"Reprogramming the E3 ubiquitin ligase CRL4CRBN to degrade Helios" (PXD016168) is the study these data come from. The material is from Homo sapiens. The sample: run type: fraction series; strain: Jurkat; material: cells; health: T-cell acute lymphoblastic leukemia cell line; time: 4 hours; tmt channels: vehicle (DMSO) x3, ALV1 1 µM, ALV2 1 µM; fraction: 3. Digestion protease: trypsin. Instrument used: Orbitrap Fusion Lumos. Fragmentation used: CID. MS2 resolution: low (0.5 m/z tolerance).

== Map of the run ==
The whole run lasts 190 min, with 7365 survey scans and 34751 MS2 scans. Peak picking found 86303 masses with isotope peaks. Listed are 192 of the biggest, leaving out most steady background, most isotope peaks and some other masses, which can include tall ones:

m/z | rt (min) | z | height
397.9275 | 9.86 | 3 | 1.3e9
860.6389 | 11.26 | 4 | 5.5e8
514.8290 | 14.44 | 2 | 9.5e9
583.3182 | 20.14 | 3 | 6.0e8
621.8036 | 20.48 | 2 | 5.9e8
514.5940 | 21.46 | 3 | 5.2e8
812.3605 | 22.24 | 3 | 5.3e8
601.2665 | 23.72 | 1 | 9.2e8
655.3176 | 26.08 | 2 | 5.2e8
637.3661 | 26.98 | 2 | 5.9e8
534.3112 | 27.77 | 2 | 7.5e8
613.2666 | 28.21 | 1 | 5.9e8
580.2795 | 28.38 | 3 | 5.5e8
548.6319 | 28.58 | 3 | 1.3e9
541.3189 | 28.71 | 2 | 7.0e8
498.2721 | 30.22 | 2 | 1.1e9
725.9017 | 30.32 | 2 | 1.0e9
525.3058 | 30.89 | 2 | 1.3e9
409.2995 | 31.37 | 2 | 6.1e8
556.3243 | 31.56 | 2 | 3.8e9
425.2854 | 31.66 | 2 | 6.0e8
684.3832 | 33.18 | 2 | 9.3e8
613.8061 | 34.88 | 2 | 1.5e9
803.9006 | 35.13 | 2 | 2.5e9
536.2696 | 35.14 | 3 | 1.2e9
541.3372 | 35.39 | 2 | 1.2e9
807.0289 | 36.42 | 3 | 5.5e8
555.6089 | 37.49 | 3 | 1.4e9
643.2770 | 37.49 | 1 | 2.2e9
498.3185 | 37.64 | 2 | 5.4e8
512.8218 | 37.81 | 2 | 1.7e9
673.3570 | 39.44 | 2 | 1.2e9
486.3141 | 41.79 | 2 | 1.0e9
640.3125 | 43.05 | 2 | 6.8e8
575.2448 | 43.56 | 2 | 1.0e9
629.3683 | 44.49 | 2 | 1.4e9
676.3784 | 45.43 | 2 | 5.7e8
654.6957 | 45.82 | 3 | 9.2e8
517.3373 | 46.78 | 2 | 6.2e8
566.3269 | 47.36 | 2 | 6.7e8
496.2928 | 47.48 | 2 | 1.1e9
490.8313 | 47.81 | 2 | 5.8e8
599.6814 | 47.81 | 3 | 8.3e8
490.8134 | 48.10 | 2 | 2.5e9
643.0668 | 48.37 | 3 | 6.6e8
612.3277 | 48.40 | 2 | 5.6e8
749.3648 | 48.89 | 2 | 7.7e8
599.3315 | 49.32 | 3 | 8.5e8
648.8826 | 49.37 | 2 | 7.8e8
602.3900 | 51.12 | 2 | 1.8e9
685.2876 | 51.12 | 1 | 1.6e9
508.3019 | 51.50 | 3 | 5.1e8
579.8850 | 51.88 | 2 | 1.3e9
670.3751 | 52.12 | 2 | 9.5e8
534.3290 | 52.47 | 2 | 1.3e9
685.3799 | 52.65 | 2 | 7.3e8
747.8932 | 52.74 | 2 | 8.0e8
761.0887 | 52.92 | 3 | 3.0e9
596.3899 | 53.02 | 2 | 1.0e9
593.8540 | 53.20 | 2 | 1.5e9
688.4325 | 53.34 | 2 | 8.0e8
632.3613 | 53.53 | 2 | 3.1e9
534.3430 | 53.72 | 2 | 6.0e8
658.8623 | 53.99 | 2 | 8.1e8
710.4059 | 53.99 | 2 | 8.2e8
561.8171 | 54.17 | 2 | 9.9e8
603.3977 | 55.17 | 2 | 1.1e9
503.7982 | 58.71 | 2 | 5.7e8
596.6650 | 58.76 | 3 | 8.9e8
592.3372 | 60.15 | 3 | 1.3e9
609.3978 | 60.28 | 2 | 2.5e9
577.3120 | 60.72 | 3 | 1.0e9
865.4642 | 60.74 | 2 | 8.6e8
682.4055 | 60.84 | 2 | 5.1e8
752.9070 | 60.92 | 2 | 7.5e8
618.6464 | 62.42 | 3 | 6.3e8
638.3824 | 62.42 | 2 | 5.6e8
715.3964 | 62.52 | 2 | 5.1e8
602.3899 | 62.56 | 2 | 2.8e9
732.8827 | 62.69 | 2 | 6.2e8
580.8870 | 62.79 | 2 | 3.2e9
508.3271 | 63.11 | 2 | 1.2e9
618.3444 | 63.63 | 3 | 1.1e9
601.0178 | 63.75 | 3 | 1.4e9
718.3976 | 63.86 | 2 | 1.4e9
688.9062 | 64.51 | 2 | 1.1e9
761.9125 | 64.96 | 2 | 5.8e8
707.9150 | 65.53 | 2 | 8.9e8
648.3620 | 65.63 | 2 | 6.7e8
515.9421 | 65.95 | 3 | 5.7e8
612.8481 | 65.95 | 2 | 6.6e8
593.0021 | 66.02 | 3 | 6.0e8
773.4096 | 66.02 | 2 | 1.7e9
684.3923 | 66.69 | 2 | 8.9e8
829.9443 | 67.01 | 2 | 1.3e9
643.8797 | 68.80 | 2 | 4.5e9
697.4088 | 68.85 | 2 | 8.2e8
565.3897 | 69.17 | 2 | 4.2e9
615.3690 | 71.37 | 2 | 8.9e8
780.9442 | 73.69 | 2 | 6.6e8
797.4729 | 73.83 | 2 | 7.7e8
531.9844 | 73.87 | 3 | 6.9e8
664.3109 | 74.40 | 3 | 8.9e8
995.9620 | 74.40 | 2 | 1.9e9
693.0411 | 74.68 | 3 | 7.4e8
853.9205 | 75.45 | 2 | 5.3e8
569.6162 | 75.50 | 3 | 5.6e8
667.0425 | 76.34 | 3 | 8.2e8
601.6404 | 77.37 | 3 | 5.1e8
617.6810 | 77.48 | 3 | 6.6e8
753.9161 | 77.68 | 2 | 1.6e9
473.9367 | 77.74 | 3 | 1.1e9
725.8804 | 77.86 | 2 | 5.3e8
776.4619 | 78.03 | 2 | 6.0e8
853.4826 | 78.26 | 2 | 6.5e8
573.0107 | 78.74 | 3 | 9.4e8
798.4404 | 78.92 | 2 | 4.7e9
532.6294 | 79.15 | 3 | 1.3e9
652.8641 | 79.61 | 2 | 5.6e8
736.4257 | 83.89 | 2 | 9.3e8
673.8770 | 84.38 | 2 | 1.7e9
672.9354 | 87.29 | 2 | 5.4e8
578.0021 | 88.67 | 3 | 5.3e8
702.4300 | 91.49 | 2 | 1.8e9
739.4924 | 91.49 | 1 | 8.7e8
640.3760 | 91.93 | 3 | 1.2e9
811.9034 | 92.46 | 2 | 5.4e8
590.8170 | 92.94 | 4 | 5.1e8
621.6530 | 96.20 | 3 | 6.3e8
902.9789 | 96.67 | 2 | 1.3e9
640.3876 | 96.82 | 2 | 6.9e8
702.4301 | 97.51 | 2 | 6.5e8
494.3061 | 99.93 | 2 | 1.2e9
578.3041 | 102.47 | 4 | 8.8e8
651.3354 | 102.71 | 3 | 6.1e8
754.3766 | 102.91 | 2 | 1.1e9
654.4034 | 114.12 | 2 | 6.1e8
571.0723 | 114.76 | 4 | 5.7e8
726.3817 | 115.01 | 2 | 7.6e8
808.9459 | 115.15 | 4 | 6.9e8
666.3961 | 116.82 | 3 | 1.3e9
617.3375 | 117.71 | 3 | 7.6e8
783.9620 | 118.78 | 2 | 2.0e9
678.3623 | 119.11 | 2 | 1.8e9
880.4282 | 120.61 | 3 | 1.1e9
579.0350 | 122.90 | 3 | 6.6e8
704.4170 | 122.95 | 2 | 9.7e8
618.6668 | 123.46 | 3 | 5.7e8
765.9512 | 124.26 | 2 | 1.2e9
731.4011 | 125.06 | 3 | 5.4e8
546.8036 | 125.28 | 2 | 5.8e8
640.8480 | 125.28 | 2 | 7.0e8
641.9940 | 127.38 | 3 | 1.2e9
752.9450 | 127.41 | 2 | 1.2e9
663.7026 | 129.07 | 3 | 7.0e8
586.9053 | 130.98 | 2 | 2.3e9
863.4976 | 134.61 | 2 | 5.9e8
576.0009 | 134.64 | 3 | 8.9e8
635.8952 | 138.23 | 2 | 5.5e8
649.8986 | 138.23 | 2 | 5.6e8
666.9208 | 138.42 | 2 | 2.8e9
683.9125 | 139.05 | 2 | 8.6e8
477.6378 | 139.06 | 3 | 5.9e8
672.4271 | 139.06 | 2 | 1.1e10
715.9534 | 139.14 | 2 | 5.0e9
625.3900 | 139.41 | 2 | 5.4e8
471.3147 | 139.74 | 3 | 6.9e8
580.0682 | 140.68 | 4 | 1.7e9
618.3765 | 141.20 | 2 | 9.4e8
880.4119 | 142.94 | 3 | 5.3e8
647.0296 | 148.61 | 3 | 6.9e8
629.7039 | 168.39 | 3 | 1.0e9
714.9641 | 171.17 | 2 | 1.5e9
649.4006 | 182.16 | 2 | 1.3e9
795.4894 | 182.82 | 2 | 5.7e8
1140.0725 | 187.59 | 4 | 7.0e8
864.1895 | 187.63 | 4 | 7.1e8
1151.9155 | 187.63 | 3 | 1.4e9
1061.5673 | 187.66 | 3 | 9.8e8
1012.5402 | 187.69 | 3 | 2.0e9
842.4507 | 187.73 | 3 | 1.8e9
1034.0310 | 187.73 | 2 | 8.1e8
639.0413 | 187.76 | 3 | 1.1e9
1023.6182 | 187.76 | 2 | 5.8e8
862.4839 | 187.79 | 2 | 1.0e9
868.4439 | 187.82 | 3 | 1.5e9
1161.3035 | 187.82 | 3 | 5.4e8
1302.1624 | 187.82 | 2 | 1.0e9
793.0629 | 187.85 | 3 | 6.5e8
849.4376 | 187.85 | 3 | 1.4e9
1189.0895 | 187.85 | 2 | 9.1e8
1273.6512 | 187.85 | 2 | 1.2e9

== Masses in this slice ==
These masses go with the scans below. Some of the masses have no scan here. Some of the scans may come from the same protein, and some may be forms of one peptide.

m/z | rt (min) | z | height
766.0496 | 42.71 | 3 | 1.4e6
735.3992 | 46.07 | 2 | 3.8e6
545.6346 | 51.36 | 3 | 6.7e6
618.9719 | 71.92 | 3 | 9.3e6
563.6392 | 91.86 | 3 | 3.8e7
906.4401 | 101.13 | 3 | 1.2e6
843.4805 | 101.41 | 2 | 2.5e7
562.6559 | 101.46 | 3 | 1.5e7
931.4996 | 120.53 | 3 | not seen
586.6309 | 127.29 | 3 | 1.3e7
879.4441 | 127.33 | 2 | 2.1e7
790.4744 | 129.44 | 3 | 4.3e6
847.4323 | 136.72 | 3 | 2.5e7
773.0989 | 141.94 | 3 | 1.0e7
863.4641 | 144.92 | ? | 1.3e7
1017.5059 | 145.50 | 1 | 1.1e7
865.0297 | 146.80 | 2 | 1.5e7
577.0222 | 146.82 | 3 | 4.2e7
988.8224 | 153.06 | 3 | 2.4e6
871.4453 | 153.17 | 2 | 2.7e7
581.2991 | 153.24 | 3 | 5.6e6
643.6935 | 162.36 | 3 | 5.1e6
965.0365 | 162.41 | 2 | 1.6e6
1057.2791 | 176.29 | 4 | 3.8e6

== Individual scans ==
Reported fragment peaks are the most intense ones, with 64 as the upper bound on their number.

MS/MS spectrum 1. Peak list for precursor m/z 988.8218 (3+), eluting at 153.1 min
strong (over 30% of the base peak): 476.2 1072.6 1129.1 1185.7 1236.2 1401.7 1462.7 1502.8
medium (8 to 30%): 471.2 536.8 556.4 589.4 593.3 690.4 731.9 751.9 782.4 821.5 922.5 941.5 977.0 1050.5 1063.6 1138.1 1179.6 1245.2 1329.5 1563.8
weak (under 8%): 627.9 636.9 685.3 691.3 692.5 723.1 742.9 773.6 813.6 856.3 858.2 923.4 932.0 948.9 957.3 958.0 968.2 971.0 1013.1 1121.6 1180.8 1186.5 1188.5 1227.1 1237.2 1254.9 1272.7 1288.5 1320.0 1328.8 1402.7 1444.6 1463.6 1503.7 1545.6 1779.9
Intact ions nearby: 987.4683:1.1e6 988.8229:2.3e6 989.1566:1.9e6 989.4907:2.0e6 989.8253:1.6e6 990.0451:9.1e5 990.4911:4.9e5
Peak assignments:
  476.2 y4
  589.4 y5
  690.4 y6
  821.5 y7
  922.5 y8
  1050.5 y9
  1121.6 y10
  1462.7 y13
  731.9 y13(2+)
  1563.8 y14
  782.4 y14(2+)
  1779.9 y16
  1254.9 y22(2+)
  556.4 b3
  685.3 b4
  813.6 b5
  941.5 b6
  471.2 b6(2+)
  536.8 b7(2+)
  1185.7 b8
  593.3 b8(2+)
  1272.7 b9
  1401.7 b10
  1502.8 b11
  751.9 b11(2+)
  958.0 b15(2+)
  1138.1 b18(2+)
  1245.2 b20(2+)
  773.6 y14-H2O(2+)
  1063.6 b17-H2O(2+)
  1129.1 b18-H2O(2+)
  1179.6 b19-H2O(2+)
  1236.2 b20-H2O(2+)
  1072.6 b7 or b17(2+)
  691.3 y6 iso1
  1186.5 b8 iso1
  1402.7 b10 iso1
  1463.6 y13 iso1
  1503.7 b11 iso1
Candidates:
  [TMT6plex]-NLVEQQMLSETPEDAQTMTLSVDR - almost certain
Protein: C2 domain-containing protein 3 (C2CD3, Q4AC94)

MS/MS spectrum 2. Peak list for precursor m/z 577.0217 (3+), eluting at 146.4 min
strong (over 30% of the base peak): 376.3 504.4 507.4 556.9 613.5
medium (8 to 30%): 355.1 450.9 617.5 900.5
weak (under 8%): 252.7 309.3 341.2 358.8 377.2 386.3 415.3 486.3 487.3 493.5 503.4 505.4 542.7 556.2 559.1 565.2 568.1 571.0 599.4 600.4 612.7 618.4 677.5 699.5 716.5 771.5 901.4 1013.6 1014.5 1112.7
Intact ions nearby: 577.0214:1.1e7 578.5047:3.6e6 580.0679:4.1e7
Peak assignments:
  376.3 y1
  504.4 y2
  617.5 y3
  309.3 y3(2+)
  716.5 y4
  358.8 y4(2+)
  900.5 b6
  450.9 b6(2+)
  1013.6 b7
  507.4 b7(2+)
  1112.7 b8
  556.9 b8(2+)
  613.5 b9(2+)
  677.5 b10(2+)
  486.3 y2-H2O
  487.3 y2-NH3
  600.4 y3-NH3
  377.2 y1 iso1
  505.4 y2 iso1
  618.4 y3 iso1
  901.4 b6 iso1
  1014.5 b7 iso1
Candidates:
  [TMT6plex]-TTPELEIVLQK[TMT6plex] - almost certain
Protein: Elongator complex protein 1 (ELP1, O95163)

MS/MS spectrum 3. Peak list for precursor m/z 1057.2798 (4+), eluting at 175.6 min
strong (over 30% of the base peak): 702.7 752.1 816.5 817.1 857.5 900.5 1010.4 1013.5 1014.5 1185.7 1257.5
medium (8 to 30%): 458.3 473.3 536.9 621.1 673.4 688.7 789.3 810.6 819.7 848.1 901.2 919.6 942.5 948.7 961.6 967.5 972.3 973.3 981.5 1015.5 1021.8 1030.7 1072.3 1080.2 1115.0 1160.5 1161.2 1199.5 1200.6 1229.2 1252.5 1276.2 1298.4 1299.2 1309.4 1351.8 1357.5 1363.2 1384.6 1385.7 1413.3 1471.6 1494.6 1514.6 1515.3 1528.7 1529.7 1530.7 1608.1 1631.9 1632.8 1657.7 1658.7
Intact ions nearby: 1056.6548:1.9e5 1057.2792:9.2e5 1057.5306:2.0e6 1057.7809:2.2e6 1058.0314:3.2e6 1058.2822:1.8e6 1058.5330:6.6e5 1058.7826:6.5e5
Peak assignments:
  473.3 y4
  673.4 y6
  1013.5 y9
  1199.5 y10
  1384.6 y12
  1471.6 y13
  1528.7 y14
  1657.7 y15
  1298.4 y23(2+)
  458.3 b2
  536.9 b5(2+)
  621.1 b7(2+)
  702.7 b8(2+)
  752.1 b9(2+)
  1631.9 b10
  816.5 b10(2+)
  981.5 b13(2+)
  1030.7 b14(2+)
  1080.2 b15(2+)
  819.7 b17(3+)
  857.5 b18(3+)
  900.5 b19(3+)
  967.5 b22(3+)
  1014.5 y9 iso1
  1385.7 y12 iso1
  1529.7 y14 iso1
  1632.8 b10 iso1
Candidates:
  [TMT6plex]-LDK[TMT6plex]PC[Carbamidomethyl]PAYVEPMTVVC[Carbamidomethyl]HLEGSGQWPQDAEAVQR - almost certain
Protein: Nucleolar protein 6 (NOL6, Q9H6R4)

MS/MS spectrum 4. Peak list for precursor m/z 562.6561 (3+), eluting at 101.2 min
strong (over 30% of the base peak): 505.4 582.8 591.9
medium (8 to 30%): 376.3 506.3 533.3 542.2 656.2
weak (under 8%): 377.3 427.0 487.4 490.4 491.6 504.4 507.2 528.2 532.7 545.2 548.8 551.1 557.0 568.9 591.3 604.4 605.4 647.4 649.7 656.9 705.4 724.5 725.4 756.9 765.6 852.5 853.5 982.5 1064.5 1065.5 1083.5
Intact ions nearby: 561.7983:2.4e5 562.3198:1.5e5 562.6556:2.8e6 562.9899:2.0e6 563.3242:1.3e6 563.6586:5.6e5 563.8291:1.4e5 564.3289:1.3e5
Peak assignments:
  376.3 y1
  505.4 y2
  604.4 y3
  852.5 b5
  427.0 b5(2+)
  491.6 b6(2+)
  542.2 b7(2+)
  591.3 b8(2+)
  656.2 b9(2+)
  1065.5 b7-NH3
  582.8 b8-H2O(2+)
  557.0 prec-H2O(3+)
  506.3 y2 iso1
  605.4 y3 iso1
Candidates:
  [TMT6plex]-FIAYQETVEK[TMT6plex] - almost certain
Protein: HEAT repeat-containing protein 3 (HEATR3, Q7Z4Q2)

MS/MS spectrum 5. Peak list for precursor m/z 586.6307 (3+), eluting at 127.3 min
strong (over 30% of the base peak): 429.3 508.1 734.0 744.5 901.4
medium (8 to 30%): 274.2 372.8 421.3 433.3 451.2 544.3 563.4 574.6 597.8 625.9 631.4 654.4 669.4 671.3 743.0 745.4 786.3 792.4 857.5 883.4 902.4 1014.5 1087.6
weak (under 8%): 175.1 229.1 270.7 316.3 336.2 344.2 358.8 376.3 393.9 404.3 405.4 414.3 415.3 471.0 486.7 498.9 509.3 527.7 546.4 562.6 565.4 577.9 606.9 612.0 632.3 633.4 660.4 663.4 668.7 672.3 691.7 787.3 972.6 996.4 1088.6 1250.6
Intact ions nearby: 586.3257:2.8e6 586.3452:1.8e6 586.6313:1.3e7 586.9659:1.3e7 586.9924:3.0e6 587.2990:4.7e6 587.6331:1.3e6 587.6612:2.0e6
Peak assignments:
  175.1 y1
  274.2 y2
  421.3 y3
  671.3 y5
  336.2 y5(2+)
  786.3 y6
  393.9 y6(2+)
  901.4 y7
  451.2 y7(2+)
  1014.5 y8
  508.1 y8(2+)
  414.3 b2
  631.4 b4
  744.5 b5
  372.8 b5(2+)
  857.5 b6
  429.3 b6(2+)
  972.6 b7
  486.7 b7(2+)
  1087.6 b8
  544.3 b8(2+)
  1250.6 b9
  625.9 b9(2+)
  669.4 b10(2+)
  743.0 b11(2+)
  792.4 b12(2+)
  883.4 y7-H2O
  996.4 y8-H2O
  498.9 y8-H2O(2+)
  660.4 b10-H2O(2+)
  734.0 b11-H2O(2+)
  546.4 a3
  632.3 b4 iso1
  672.3 y5 iso1
  745.4 b5 iso1
  787.3 y6 iso1
  902.4 y7 iso1
  1088.6 b8 iso1
Candidates:
  [TMT6plex]-AIC[Carbamidomethyl]GLIDDYSM[Oxidation]VR - almost certain
Protein: GPN-loop GTPase 3 (GPN3, Q9UHW5)

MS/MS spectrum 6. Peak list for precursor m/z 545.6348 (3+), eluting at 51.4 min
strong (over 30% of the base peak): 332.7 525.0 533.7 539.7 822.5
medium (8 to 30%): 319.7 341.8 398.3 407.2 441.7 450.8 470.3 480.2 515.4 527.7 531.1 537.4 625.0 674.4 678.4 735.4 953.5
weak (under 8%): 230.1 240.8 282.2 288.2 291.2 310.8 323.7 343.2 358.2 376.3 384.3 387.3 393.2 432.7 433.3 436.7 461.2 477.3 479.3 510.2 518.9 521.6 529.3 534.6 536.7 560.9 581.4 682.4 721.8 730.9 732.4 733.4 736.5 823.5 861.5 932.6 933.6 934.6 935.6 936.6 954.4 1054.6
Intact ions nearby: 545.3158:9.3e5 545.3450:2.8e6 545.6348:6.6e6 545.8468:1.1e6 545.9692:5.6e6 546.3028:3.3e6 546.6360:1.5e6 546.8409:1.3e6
Peak assignments:
  288.2 y2
  387.3 y3
  515.4 y4
  678.4 y5
  735.4 y6
  822.5 y7
  953.5 y8
  477.3 y8(2+)
  1054.6 y9
  527.7 y9(2+)
  343.2 b1
  480.2 b2
  581.4 b3
  291.2 b3(2+)
  682.4 b4
  341.8 b4(2+)
  407.2 b5(2+)
  450.8 b6(2+)
  479.3 b7(2+)
  560.9 b8(2+)
  625.0 b9(2+)
  674.4 b10(2+)
  730.9 b11(2+)
  332.7 b4-H2O(2+)
  398.3 b5-H2O(2+)
  441.7 b6-H2O(2+)
  470.3 b7-H2O(2+)
  539.7 prec-H2O(3+)
  736.5 y6 iso1
  823.5 y7 iso1
  954.4 y8 iso1
Candidates:
  [TMT6plex]-IHTTMSGYQVLR - almost certain
Protein: Nucleolar protein 6 (NOL6, Q9H6R4)

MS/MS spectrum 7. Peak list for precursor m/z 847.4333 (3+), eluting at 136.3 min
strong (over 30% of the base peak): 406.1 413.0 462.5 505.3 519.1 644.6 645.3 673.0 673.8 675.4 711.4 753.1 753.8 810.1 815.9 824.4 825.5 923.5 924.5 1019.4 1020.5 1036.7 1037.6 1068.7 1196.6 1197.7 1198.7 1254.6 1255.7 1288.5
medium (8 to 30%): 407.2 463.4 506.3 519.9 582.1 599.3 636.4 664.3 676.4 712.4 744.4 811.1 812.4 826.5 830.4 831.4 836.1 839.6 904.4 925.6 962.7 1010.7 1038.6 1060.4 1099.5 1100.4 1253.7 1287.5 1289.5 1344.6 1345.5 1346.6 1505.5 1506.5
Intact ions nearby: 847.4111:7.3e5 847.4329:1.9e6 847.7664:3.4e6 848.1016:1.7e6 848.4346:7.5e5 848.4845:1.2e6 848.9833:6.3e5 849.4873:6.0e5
Peak assignments:
  406.1 y3
  505.3 y4
  675.4 y6
  904.4 y9
  1019.4 y10
  1287.5 y13
  644.6 y13(2+)
  1344.6 y14
  673.0 y14(2+)
  753.1 y15(2+)
  711.4 b5
  824.4 b6
  923.5 b7
  1036.7 b8
  1196.6 b9
  1253.7 b10
  830.4 y8-NH3
  407.2 y3 iso1
  506.3 y4 iso1
  676.4 y6 iso1
  712.4 b5 iso1
  1020.5 y10 iso1
Candidates:
  [TMT6plex]-SPPTVLVIC[Carbamidomethyl]GPGNN[Deamidated]GGDGLVC[Carbamidomethyl]AR - about even
Protein: NAD(P)H-hydrate epimerase (NAXE, Q8NCW5), if the peptide is right

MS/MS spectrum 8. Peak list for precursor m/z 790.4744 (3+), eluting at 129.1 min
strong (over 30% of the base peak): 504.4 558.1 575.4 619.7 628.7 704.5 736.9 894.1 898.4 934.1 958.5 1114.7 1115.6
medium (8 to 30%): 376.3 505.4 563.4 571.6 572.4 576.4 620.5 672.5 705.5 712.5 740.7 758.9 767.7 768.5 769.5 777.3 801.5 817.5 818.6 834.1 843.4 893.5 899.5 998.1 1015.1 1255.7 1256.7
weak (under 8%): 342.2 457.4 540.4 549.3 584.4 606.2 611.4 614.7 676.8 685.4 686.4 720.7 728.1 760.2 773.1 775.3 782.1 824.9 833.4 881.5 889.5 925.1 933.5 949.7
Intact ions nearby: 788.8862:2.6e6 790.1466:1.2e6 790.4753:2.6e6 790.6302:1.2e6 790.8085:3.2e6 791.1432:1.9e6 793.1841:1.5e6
Peak assignments:
  376.3 y1
  504.4 y2
  575.4 y3
  704.5 y4
  817.5 y5
  1114.7 y8
  558.1 y8(2+)
  736.9 y9(2+)
  843.4 y11(2+)
  893.5 y12(2+)
  958.5 y13(2+)
  1015.1 y14(2+)
  342.2 b3
  584.4 b5
  685.4 b6
  1255.7 b9
  628.7 b9(2+)
  720.7 b11(2+)
  881.5 b8-NH3
  777.3 b12(2+) or y10-H2O(2+)
  898.4 b8 or b14(2+)
  505.4 y2 iso1
  576.4 y3 iso1
  705.5 y4 iso1
  818.6 y5 iso1
Candidates:
  LDIIETNVK[TMT6plex]PSILEAQK[TMT6plex] - almost certain
Protein: Elongator complex protein 1 (ELP1, O95163)

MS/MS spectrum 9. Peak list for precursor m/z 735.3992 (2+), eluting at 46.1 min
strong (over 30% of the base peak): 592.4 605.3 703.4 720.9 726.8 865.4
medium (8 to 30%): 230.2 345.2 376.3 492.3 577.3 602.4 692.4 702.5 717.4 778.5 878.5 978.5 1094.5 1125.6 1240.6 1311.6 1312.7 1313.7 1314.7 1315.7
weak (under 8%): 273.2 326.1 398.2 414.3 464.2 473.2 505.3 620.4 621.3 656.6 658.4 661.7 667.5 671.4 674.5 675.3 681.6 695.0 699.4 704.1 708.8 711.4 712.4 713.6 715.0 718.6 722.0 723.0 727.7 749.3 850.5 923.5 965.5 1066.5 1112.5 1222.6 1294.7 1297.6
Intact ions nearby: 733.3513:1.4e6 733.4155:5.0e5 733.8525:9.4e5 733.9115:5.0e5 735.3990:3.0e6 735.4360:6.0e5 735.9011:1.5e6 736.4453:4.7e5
Peak assignments:
  376.3 y1
  505.3 y2
  592.4 y3
  778.5 y5
  865.4 y6
  978.5 y7
  1125.6 y8
  345.2 b1
  492.3 b2
  605.3 b3
  692.4 b4
  749.3 b5
  878.5 b6
  965.5 b7
  1094.5 b8
  703.4 y4-H2O
  674.5 b4-H2O
  464.2 a2
  577.3 a3
  850.5 a6
  1066.5 a8
  726.8 prec-H2O(2+)
Candidates:
  [TMT6plex]-DFISGESEK[TMT6plex] - almost certain
Protein: C2 domain-containing protein 3 (C2CD3, Q4AC94)

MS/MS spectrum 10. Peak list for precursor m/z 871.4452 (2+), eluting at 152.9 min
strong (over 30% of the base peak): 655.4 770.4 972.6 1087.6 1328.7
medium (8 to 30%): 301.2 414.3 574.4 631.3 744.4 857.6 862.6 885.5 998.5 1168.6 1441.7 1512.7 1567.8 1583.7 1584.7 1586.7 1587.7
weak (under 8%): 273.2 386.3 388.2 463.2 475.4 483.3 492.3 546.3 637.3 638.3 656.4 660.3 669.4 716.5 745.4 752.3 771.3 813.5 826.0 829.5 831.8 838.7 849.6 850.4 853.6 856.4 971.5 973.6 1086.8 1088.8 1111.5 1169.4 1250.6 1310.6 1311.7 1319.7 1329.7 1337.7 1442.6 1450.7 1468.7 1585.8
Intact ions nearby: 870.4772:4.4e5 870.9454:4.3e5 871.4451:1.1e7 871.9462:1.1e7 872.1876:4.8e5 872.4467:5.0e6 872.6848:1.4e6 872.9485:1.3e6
Against scan 5, the neutral mass is about 15.99 Da lighter. Recurring here: scan 5's b2, b4, b5, b6, b7, b8 and b9. Shifted by that mass: that scan's y5 to 655.4, y6 to 770.4, y7 to 885.5, y8 to 998.5.
Peak assignments:
  492.3 y4
  655.4 y5
  770.4 y6
  885.5 y7
  998.5 y8
  1111.5 y9
  1168.6 y10
  1328.7 y11
  1441.7 y12
  301.2 b1
  414.3 b2
  574.4 b3
  631.3 b4
  744.4 b5
  857.6 b6
  972.6 b7
  1087.6 b8
  1250.6 b9
  1337.7 b10
  1468.7 b11
  1567.8 b12
  637.3 y5-H2O
  752.3 y6-H2O
  1310.6 y11-H2O
  1311.7 y11-NH3
  1319.7 b10-H2O
  1450.7 b11-H2O
  273.2 a1
  386.3 a2
  546.3 a3
  716.5 a5
  862.6 prec-H2O(2+)
  656.4 y5 iso1
  745.4 b5 iso1
  771.3 y6 iso1
  973.6 b7 iso1
  1088.8 b8 iso1
  1169.4 y10 iso1
  1329.7 y11 iso1
  1442.6 y12 iso1
Candidates:
  [TMT6plex]-AIC[Carbamidomethyl]GLIDDYSMVR - almost certain
Protein: GPN-loop GTPase 3 (GPN3, Q9UHW5)

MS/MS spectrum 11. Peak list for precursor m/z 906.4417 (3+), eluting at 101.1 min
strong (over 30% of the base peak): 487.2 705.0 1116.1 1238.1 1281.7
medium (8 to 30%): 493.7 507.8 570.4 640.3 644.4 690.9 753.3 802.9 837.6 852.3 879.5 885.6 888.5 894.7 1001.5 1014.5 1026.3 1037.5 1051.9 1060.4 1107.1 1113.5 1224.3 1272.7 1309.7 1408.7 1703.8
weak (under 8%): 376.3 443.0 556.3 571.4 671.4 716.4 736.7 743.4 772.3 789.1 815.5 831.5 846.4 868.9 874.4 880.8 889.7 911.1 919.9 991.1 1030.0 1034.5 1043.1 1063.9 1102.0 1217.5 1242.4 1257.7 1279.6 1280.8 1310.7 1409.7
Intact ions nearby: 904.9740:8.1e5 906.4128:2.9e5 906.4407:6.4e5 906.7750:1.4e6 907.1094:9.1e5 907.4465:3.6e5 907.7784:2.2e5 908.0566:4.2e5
Peak assignments:
  487.2 y4
  716.4 y6
  879.5 y7
  1113.5 y9
  1309.7 y11
  1703.8 y15
  852.3 y15(2+)
  1102.0 y20(2+)
  885.6 b6
  1014.5 b7
  507.8 b7(2+)
  556.3 b8(2+)
  1279.6 b10
  640.3 b10(2+)
  1408.7 b11
  705.0 b11(2+)
  753.3 b12(2+)
  802.9 b13(2+)
  846.4 b14(2+)
  919.9 b15(2+)
  1001.5 b16(2+)
  1051.9 b17(2+)
  1116.1 b18(2+)
  1238.1 b20(2+)
  1281.7 b21(2+)
  837.6 b14-H2O(2+)
  911.1 b15-H2O(2+)
  1043.1 b17-H2O(2+)
  1107.1 b18-H2O(2+)
  1272.7 b21-H2O(2+)
  1280.8 b10 iso1
  1310.7 y11 iso1
  1409.7 b11 iso1
Candidates:
  [TMT6plex]-ERPGSEEPPAEPVSFYTQPFSH - almost certain
Protein: Aminopeptidase B (RNPEP, Q9H4A4)

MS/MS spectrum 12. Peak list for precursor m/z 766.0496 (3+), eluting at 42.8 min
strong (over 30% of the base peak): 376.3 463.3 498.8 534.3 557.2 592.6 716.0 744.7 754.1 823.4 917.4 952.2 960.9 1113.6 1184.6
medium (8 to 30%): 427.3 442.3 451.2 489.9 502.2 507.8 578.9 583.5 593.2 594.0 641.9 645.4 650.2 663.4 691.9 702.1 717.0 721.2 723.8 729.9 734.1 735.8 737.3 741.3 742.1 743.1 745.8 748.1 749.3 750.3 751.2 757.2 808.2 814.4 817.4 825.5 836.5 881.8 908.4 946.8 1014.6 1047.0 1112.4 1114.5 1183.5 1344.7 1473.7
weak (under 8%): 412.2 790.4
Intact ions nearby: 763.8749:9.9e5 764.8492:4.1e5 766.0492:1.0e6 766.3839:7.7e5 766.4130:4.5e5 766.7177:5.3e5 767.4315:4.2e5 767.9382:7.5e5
Peak assignments:
  376.3 y1
  463.3 y2
  534.3 y3
  663.4 y4
  823.4 y5
  412.2 y5(2+)
  1112.4 y7
  1183.5 y8
  592.6 y8(2+)
  641.9 y9(2+)
  742.1 y11(2+)
  502.2 b3
  814.4 b6
  1014.6 b8
  507.8 b8(2+)
  1113.6 b9
  557.2 b9(2+)
  1184.6 b10
  1344.7 b11
  1473.7 b12
  737.3 b12(2+)
  817.4 b13(2+)
  881.8 b14(2+)
  917.4 b15(2+)
  960.9 b16(2+)
  645.4 y4-H2O
  498.8 b8-H2O(2+)
  908.4 b15-H2O(2+)
  952.2 b16-H2O(2+)
  1114.5 b9 iso1
Candidates:
  [TMT6plex]-QGSPSQSLVAC[Carbamidomethyl]EC[Carbamidomethyl]EASK[TMT6plex] - almost certain
Protein: C2 domain-containing protein 3 (C2CD3, Q4AC94)

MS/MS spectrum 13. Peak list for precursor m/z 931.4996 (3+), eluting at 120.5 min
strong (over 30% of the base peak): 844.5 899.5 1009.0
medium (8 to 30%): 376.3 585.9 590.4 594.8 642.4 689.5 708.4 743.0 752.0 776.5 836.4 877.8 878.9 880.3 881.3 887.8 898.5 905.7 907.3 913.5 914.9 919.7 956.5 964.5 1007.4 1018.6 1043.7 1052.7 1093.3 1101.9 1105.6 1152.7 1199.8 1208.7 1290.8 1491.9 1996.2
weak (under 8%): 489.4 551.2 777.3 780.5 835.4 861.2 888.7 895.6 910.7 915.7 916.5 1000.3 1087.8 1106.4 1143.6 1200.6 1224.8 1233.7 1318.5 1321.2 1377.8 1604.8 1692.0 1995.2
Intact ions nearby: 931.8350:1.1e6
Peak assignments:
  376.3 y1
  489.4 y2
  590.4 y3
  689.5 y4
  776.5 y5
  905.7 y6
  1018.6 y7
  1105.6 y8
  1233.7 y9
  1290.8 y10
  1377.8 y11
  1491.9 y12
  1604.8 y13
  1692.0 y14
  914.9 y15(2+)
  1224.8 y21(2+)
  836.4 b6
  964.5 b7
  551.2 b8(2+)
  594.8 b9(2+)
  708.4 b11(2+)
  752.0 b12(2+)
  780.5 b13(2+)
  844.5 b14(2+)
  887.8 b15(2+)
  1009.0 b17(2+)
  1052.7 b18(2+)
  1152.7 b20(2+)
  1087.8 y8-H2O
  743.0 b12-H2O(2+)
  835.4 b14-H2O(2+)
  878.9 b15-H2O(2+)
  1000.3 b17-H2O(2+)
  1043.7 b18-H2O(2+)
  1093.3 b19-H2O(2+)
  1143.6 b20-H2O(2+)
  777.3 y5 iso1
  1106.4 y8 iso1
Candidates:
  [TMT6plex]-DSSFGLQHSLNSGQSLESVTLK[TMT6plex] - almost certain
Protein: C2 domain-containing protein 3 (C2CD3, Q4AC94)

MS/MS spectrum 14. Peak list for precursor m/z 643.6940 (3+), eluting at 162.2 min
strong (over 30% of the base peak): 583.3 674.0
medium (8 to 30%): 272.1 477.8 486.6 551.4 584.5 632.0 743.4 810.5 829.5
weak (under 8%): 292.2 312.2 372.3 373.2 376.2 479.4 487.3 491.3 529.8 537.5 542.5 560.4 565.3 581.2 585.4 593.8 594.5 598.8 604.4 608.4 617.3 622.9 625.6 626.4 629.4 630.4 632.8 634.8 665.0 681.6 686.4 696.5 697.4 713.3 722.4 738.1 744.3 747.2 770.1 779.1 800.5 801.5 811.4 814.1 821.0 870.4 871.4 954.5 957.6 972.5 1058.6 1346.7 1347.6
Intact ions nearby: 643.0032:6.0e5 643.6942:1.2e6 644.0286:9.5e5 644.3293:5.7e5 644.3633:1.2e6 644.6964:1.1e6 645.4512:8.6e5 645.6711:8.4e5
Peak assignments:
  272.1 y2
  373.2 y3
  583.3 y5
  292.2 y5(2+)
  696.5 y6
  810.5 y7
  957.6 y8
  479.4 y8(2+)
  1058.6 y9
  529.8 y9(2+)
  593.8 y10(2+)
  630.4 b4
  743.4 b5
  871.4 b6
  972.5 b7
  486.6 b7(2+)
  560.4 b8(2+)
  617.3 b9(2+)
  1346.7 b10
  674.0 b10(2+)
  722.4 b11(2+)
  779.1 b12(2+)
  829.5 b13(2+)
  565.3 y5-H2O
  954.5 b7-H2O
  477.8 b7-H2O(2+)
  551.4 b8-H2O(2+)
  584.5 y5 iso1
  697.4 y6 iso1
  744.3 b5 iso1
  811.4 y7 iso1
  1347.6 b10 iso1
Candidates:
  [TMT6plex]-EDVGIQTFNLPLTPR - almost certain
Protein: C2 domain-containing protein 3 (C2CD3, Q4AC94)

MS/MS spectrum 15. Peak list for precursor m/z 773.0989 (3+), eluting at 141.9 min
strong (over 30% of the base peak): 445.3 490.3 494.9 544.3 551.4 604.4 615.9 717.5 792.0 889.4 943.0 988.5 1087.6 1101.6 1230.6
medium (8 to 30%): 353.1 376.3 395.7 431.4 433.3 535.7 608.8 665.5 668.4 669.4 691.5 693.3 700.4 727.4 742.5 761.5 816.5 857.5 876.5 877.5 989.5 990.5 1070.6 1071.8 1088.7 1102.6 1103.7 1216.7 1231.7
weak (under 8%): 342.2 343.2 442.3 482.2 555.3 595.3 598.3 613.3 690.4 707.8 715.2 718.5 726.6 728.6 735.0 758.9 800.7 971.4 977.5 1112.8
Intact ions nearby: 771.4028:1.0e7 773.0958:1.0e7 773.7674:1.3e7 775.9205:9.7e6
Peak assignments:
  376.3 y1
  433.3 y2
  490.3 y3
  604.4 y4
  717.5 y5
  816.5 y6
  1087.6 y9
  544.3 y9(2+)
  1216.7 y10
  608.8 y10(2+)
  665.5 y11(2+)
  693.3 b4
  395.7 b5(2+)
  889.4 b6
  445.3 b6(2+)
  988.5 b7
  1101.6 b8
  1230.6 b9
  615.9 b9(2+)
  707.8 b11(2+)
  857.5 b14(2+)
  943.0 b16(2+)
  700.4 y5-NH3
  1070.6 y9-NH3
  742.5 b12-H2O(2+)
  792.0 b13-H2O(2+)
  551.4 a3
  718.5 y5 iso1
  989.5 b7 iso1
  1071.8 y9-NH3 iso1
  1088.7 y9 iso1
  1102.6 b8 iso1
  1231.7 b9 iso1
Candidates:
  [TMT6plex]-YDANPVVIEPSSVLNGGK[TMT6plex] - almost certain
Protein: Ubiquitin carboxyl-terminal hydrolase 32 (USP32, Q8NFA0)

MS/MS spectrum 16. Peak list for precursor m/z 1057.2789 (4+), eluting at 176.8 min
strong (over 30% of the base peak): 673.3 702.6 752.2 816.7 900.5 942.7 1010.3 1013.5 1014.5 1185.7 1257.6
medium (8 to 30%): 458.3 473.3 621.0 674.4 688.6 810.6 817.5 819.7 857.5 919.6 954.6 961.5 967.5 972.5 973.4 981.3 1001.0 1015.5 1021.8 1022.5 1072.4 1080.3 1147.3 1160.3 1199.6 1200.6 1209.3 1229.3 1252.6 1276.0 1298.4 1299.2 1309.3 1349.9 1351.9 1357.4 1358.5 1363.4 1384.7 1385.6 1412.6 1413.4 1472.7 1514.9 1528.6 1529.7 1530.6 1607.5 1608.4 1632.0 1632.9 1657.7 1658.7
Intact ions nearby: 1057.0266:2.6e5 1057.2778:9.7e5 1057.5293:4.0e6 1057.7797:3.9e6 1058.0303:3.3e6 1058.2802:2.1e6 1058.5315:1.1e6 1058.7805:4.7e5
The same precursor as scan 3. Recurring here: scan 3's y4, y6, y9, y10, y12, y14, y15 and y23(2+).
Peak assignments:
  473.3 y4
  673.3 y6
  1013.5 y9
  1199.6 y10
  1384.7 y12
  1528.6 y14
  1657.7 y15
  954.6 y17(2+)
  1298.4 y23(2+)
  458.3 b2
  621.0 b7(2+)
  702.6 b8(2+)
  752.2 b9(2+)
  1632.0 b10
  816.7 b10(2+)
  1080.3 b15(2+)
  1160.3 b16(2+)
  819.7 b17(3+)
  1349.9 b19(2+)
  900.5 b19(3+)
  967.5 b22(3+)
  1010.3 b23(3+)
  1607.5 b24(2+)
  1385.6 b8-H2O
  1412.6 y25(2+) or b21-H2O(2+)
  674.4 y6 iso1
  1014.5 y9 iso1
  1200.6 y10 iso1
  1529.7 y14 iso1
  1632.9 b10 iso1
  1658.7 y15 iso1
Candidates:
  [TMT6plex]-LDK[TMT6plex]PC[Carbamidomethyl]PAYVEPMTVVC[Carbamidomethyl]HLEGSGQWPQDAEAVQR - almost certain
Protein: Nucleolar protein 6 (NOL6, Q9H6R4)

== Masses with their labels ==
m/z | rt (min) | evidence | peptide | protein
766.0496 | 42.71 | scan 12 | [TMT6plex]-QGSPSQSLVAC[Carbamidomethyl]EC[Carbamidomethyl]EASK[TMT6plex] | C2CD3
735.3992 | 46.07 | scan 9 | [TMT6plex]-DFISGESEK[TMT6plex] | C2CD3
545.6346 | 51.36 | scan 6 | [TMT6plex]-IHTTMSGYQVLR | NOL6
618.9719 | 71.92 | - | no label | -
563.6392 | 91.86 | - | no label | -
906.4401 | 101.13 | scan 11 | [TMT6plex]-ERPGSEEPPAEPVSFYTQPFSH | RNPEP
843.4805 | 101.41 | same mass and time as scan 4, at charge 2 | [TMT6plex]-FIAYQETVEK[TMT6plex] | HEATR3
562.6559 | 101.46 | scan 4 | [TMT6plex]-FIAYQETVEK[TMT6plex] | HEATR3
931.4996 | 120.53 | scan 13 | [TMT6plex]-DSSFGLQHSLNSGQSLESVTLK[TMT6plex] | C2CD3
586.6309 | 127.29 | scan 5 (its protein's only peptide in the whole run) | [TMT6plex]-AIC[Carbamidomethyl]GLIDDYSM[Oxidation]VR | GPN3 (rests on one peptide)
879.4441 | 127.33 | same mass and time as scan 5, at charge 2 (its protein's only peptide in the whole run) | [TMT6plex]-AIC[Carbamidomethyl]GLIDDYSM[Oxidation]VR | GPN3 (rests on one peptide)
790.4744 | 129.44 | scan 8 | LDIIETNVK[TMT6plex]PSILEAQK[TMT6plex] | ELP1
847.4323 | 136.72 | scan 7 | [TMT6plex]-SPPTVLVIC[Carbamidomethyl]GPGNN[Deamidated]GGDGLVC[Carbamidomethyl]AR (only a guess) | NAXE, if the peptide is right
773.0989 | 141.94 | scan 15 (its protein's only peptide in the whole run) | [TMT6plex]-YDANPVVIEPSSVLNGGK[TMT6plex] | USP32 (rests on one peptide)
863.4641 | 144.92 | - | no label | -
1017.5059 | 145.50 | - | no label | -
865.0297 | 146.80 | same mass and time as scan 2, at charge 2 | [TMT6plex]-TTPELEIVLQK[TMT6plex] | ELP1
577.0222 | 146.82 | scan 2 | [TMT6plex]-TTPELEIVLQK[TMT6plex] | ELP1
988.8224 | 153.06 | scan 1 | [TMT6plex]-NLVEQQMLSETPEDAQTMTLSVDR | C2CD3
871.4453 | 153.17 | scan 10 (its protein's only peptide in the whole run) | [TMT6plex]-AIC[Carbamidomethyl]GLIDDYSMVR | GPN3 (rests on one peptide)
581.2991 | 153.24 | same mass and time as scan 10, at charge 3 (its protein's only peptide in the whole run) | [TMT6plex]-AIC[Carbamidomethyl]GLIDDYSMVR | GPN3 (rests on one peptide)
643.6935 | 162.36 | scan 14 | [TMT6plex]-EDVGIQTFNLPLTPR | C2CD3
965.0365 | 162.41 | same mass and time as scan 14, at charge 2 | [TMT6plex]-EDVGIQTFNLPLTPR | C2CD3
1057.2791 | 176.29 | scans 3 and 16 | [TMT6plex]-LDK[TMT6plex]PC[Carbamidomethyl]PAYVEPMTVVC[Carbamidomethyl]HLEGSGQWPQDAEAVQR | NOL6

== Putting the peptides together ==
- Scans 1, 9, 12, 13 and 14: 5 peptides of C2 domain-containing protein 3 (C2CD3, Q4AC94). These scans cover residues 252-273, 508-531, 816-824, 1146-1160 and 2144-2160 of its 2353 residues.
- Scans 2 and 8: 2 peptides of Elongator complex protein 1 (ELP1, O95163). These scans cover residues 847-857 and 1102-1118 of its 1332 residues.
- Scans 3, 6 and 16: 2 peptides of Nucleolar protein 6 (NOL6, Q9H6R4). These scans cover residues 365-376 and 724-756 of its 1146 residues.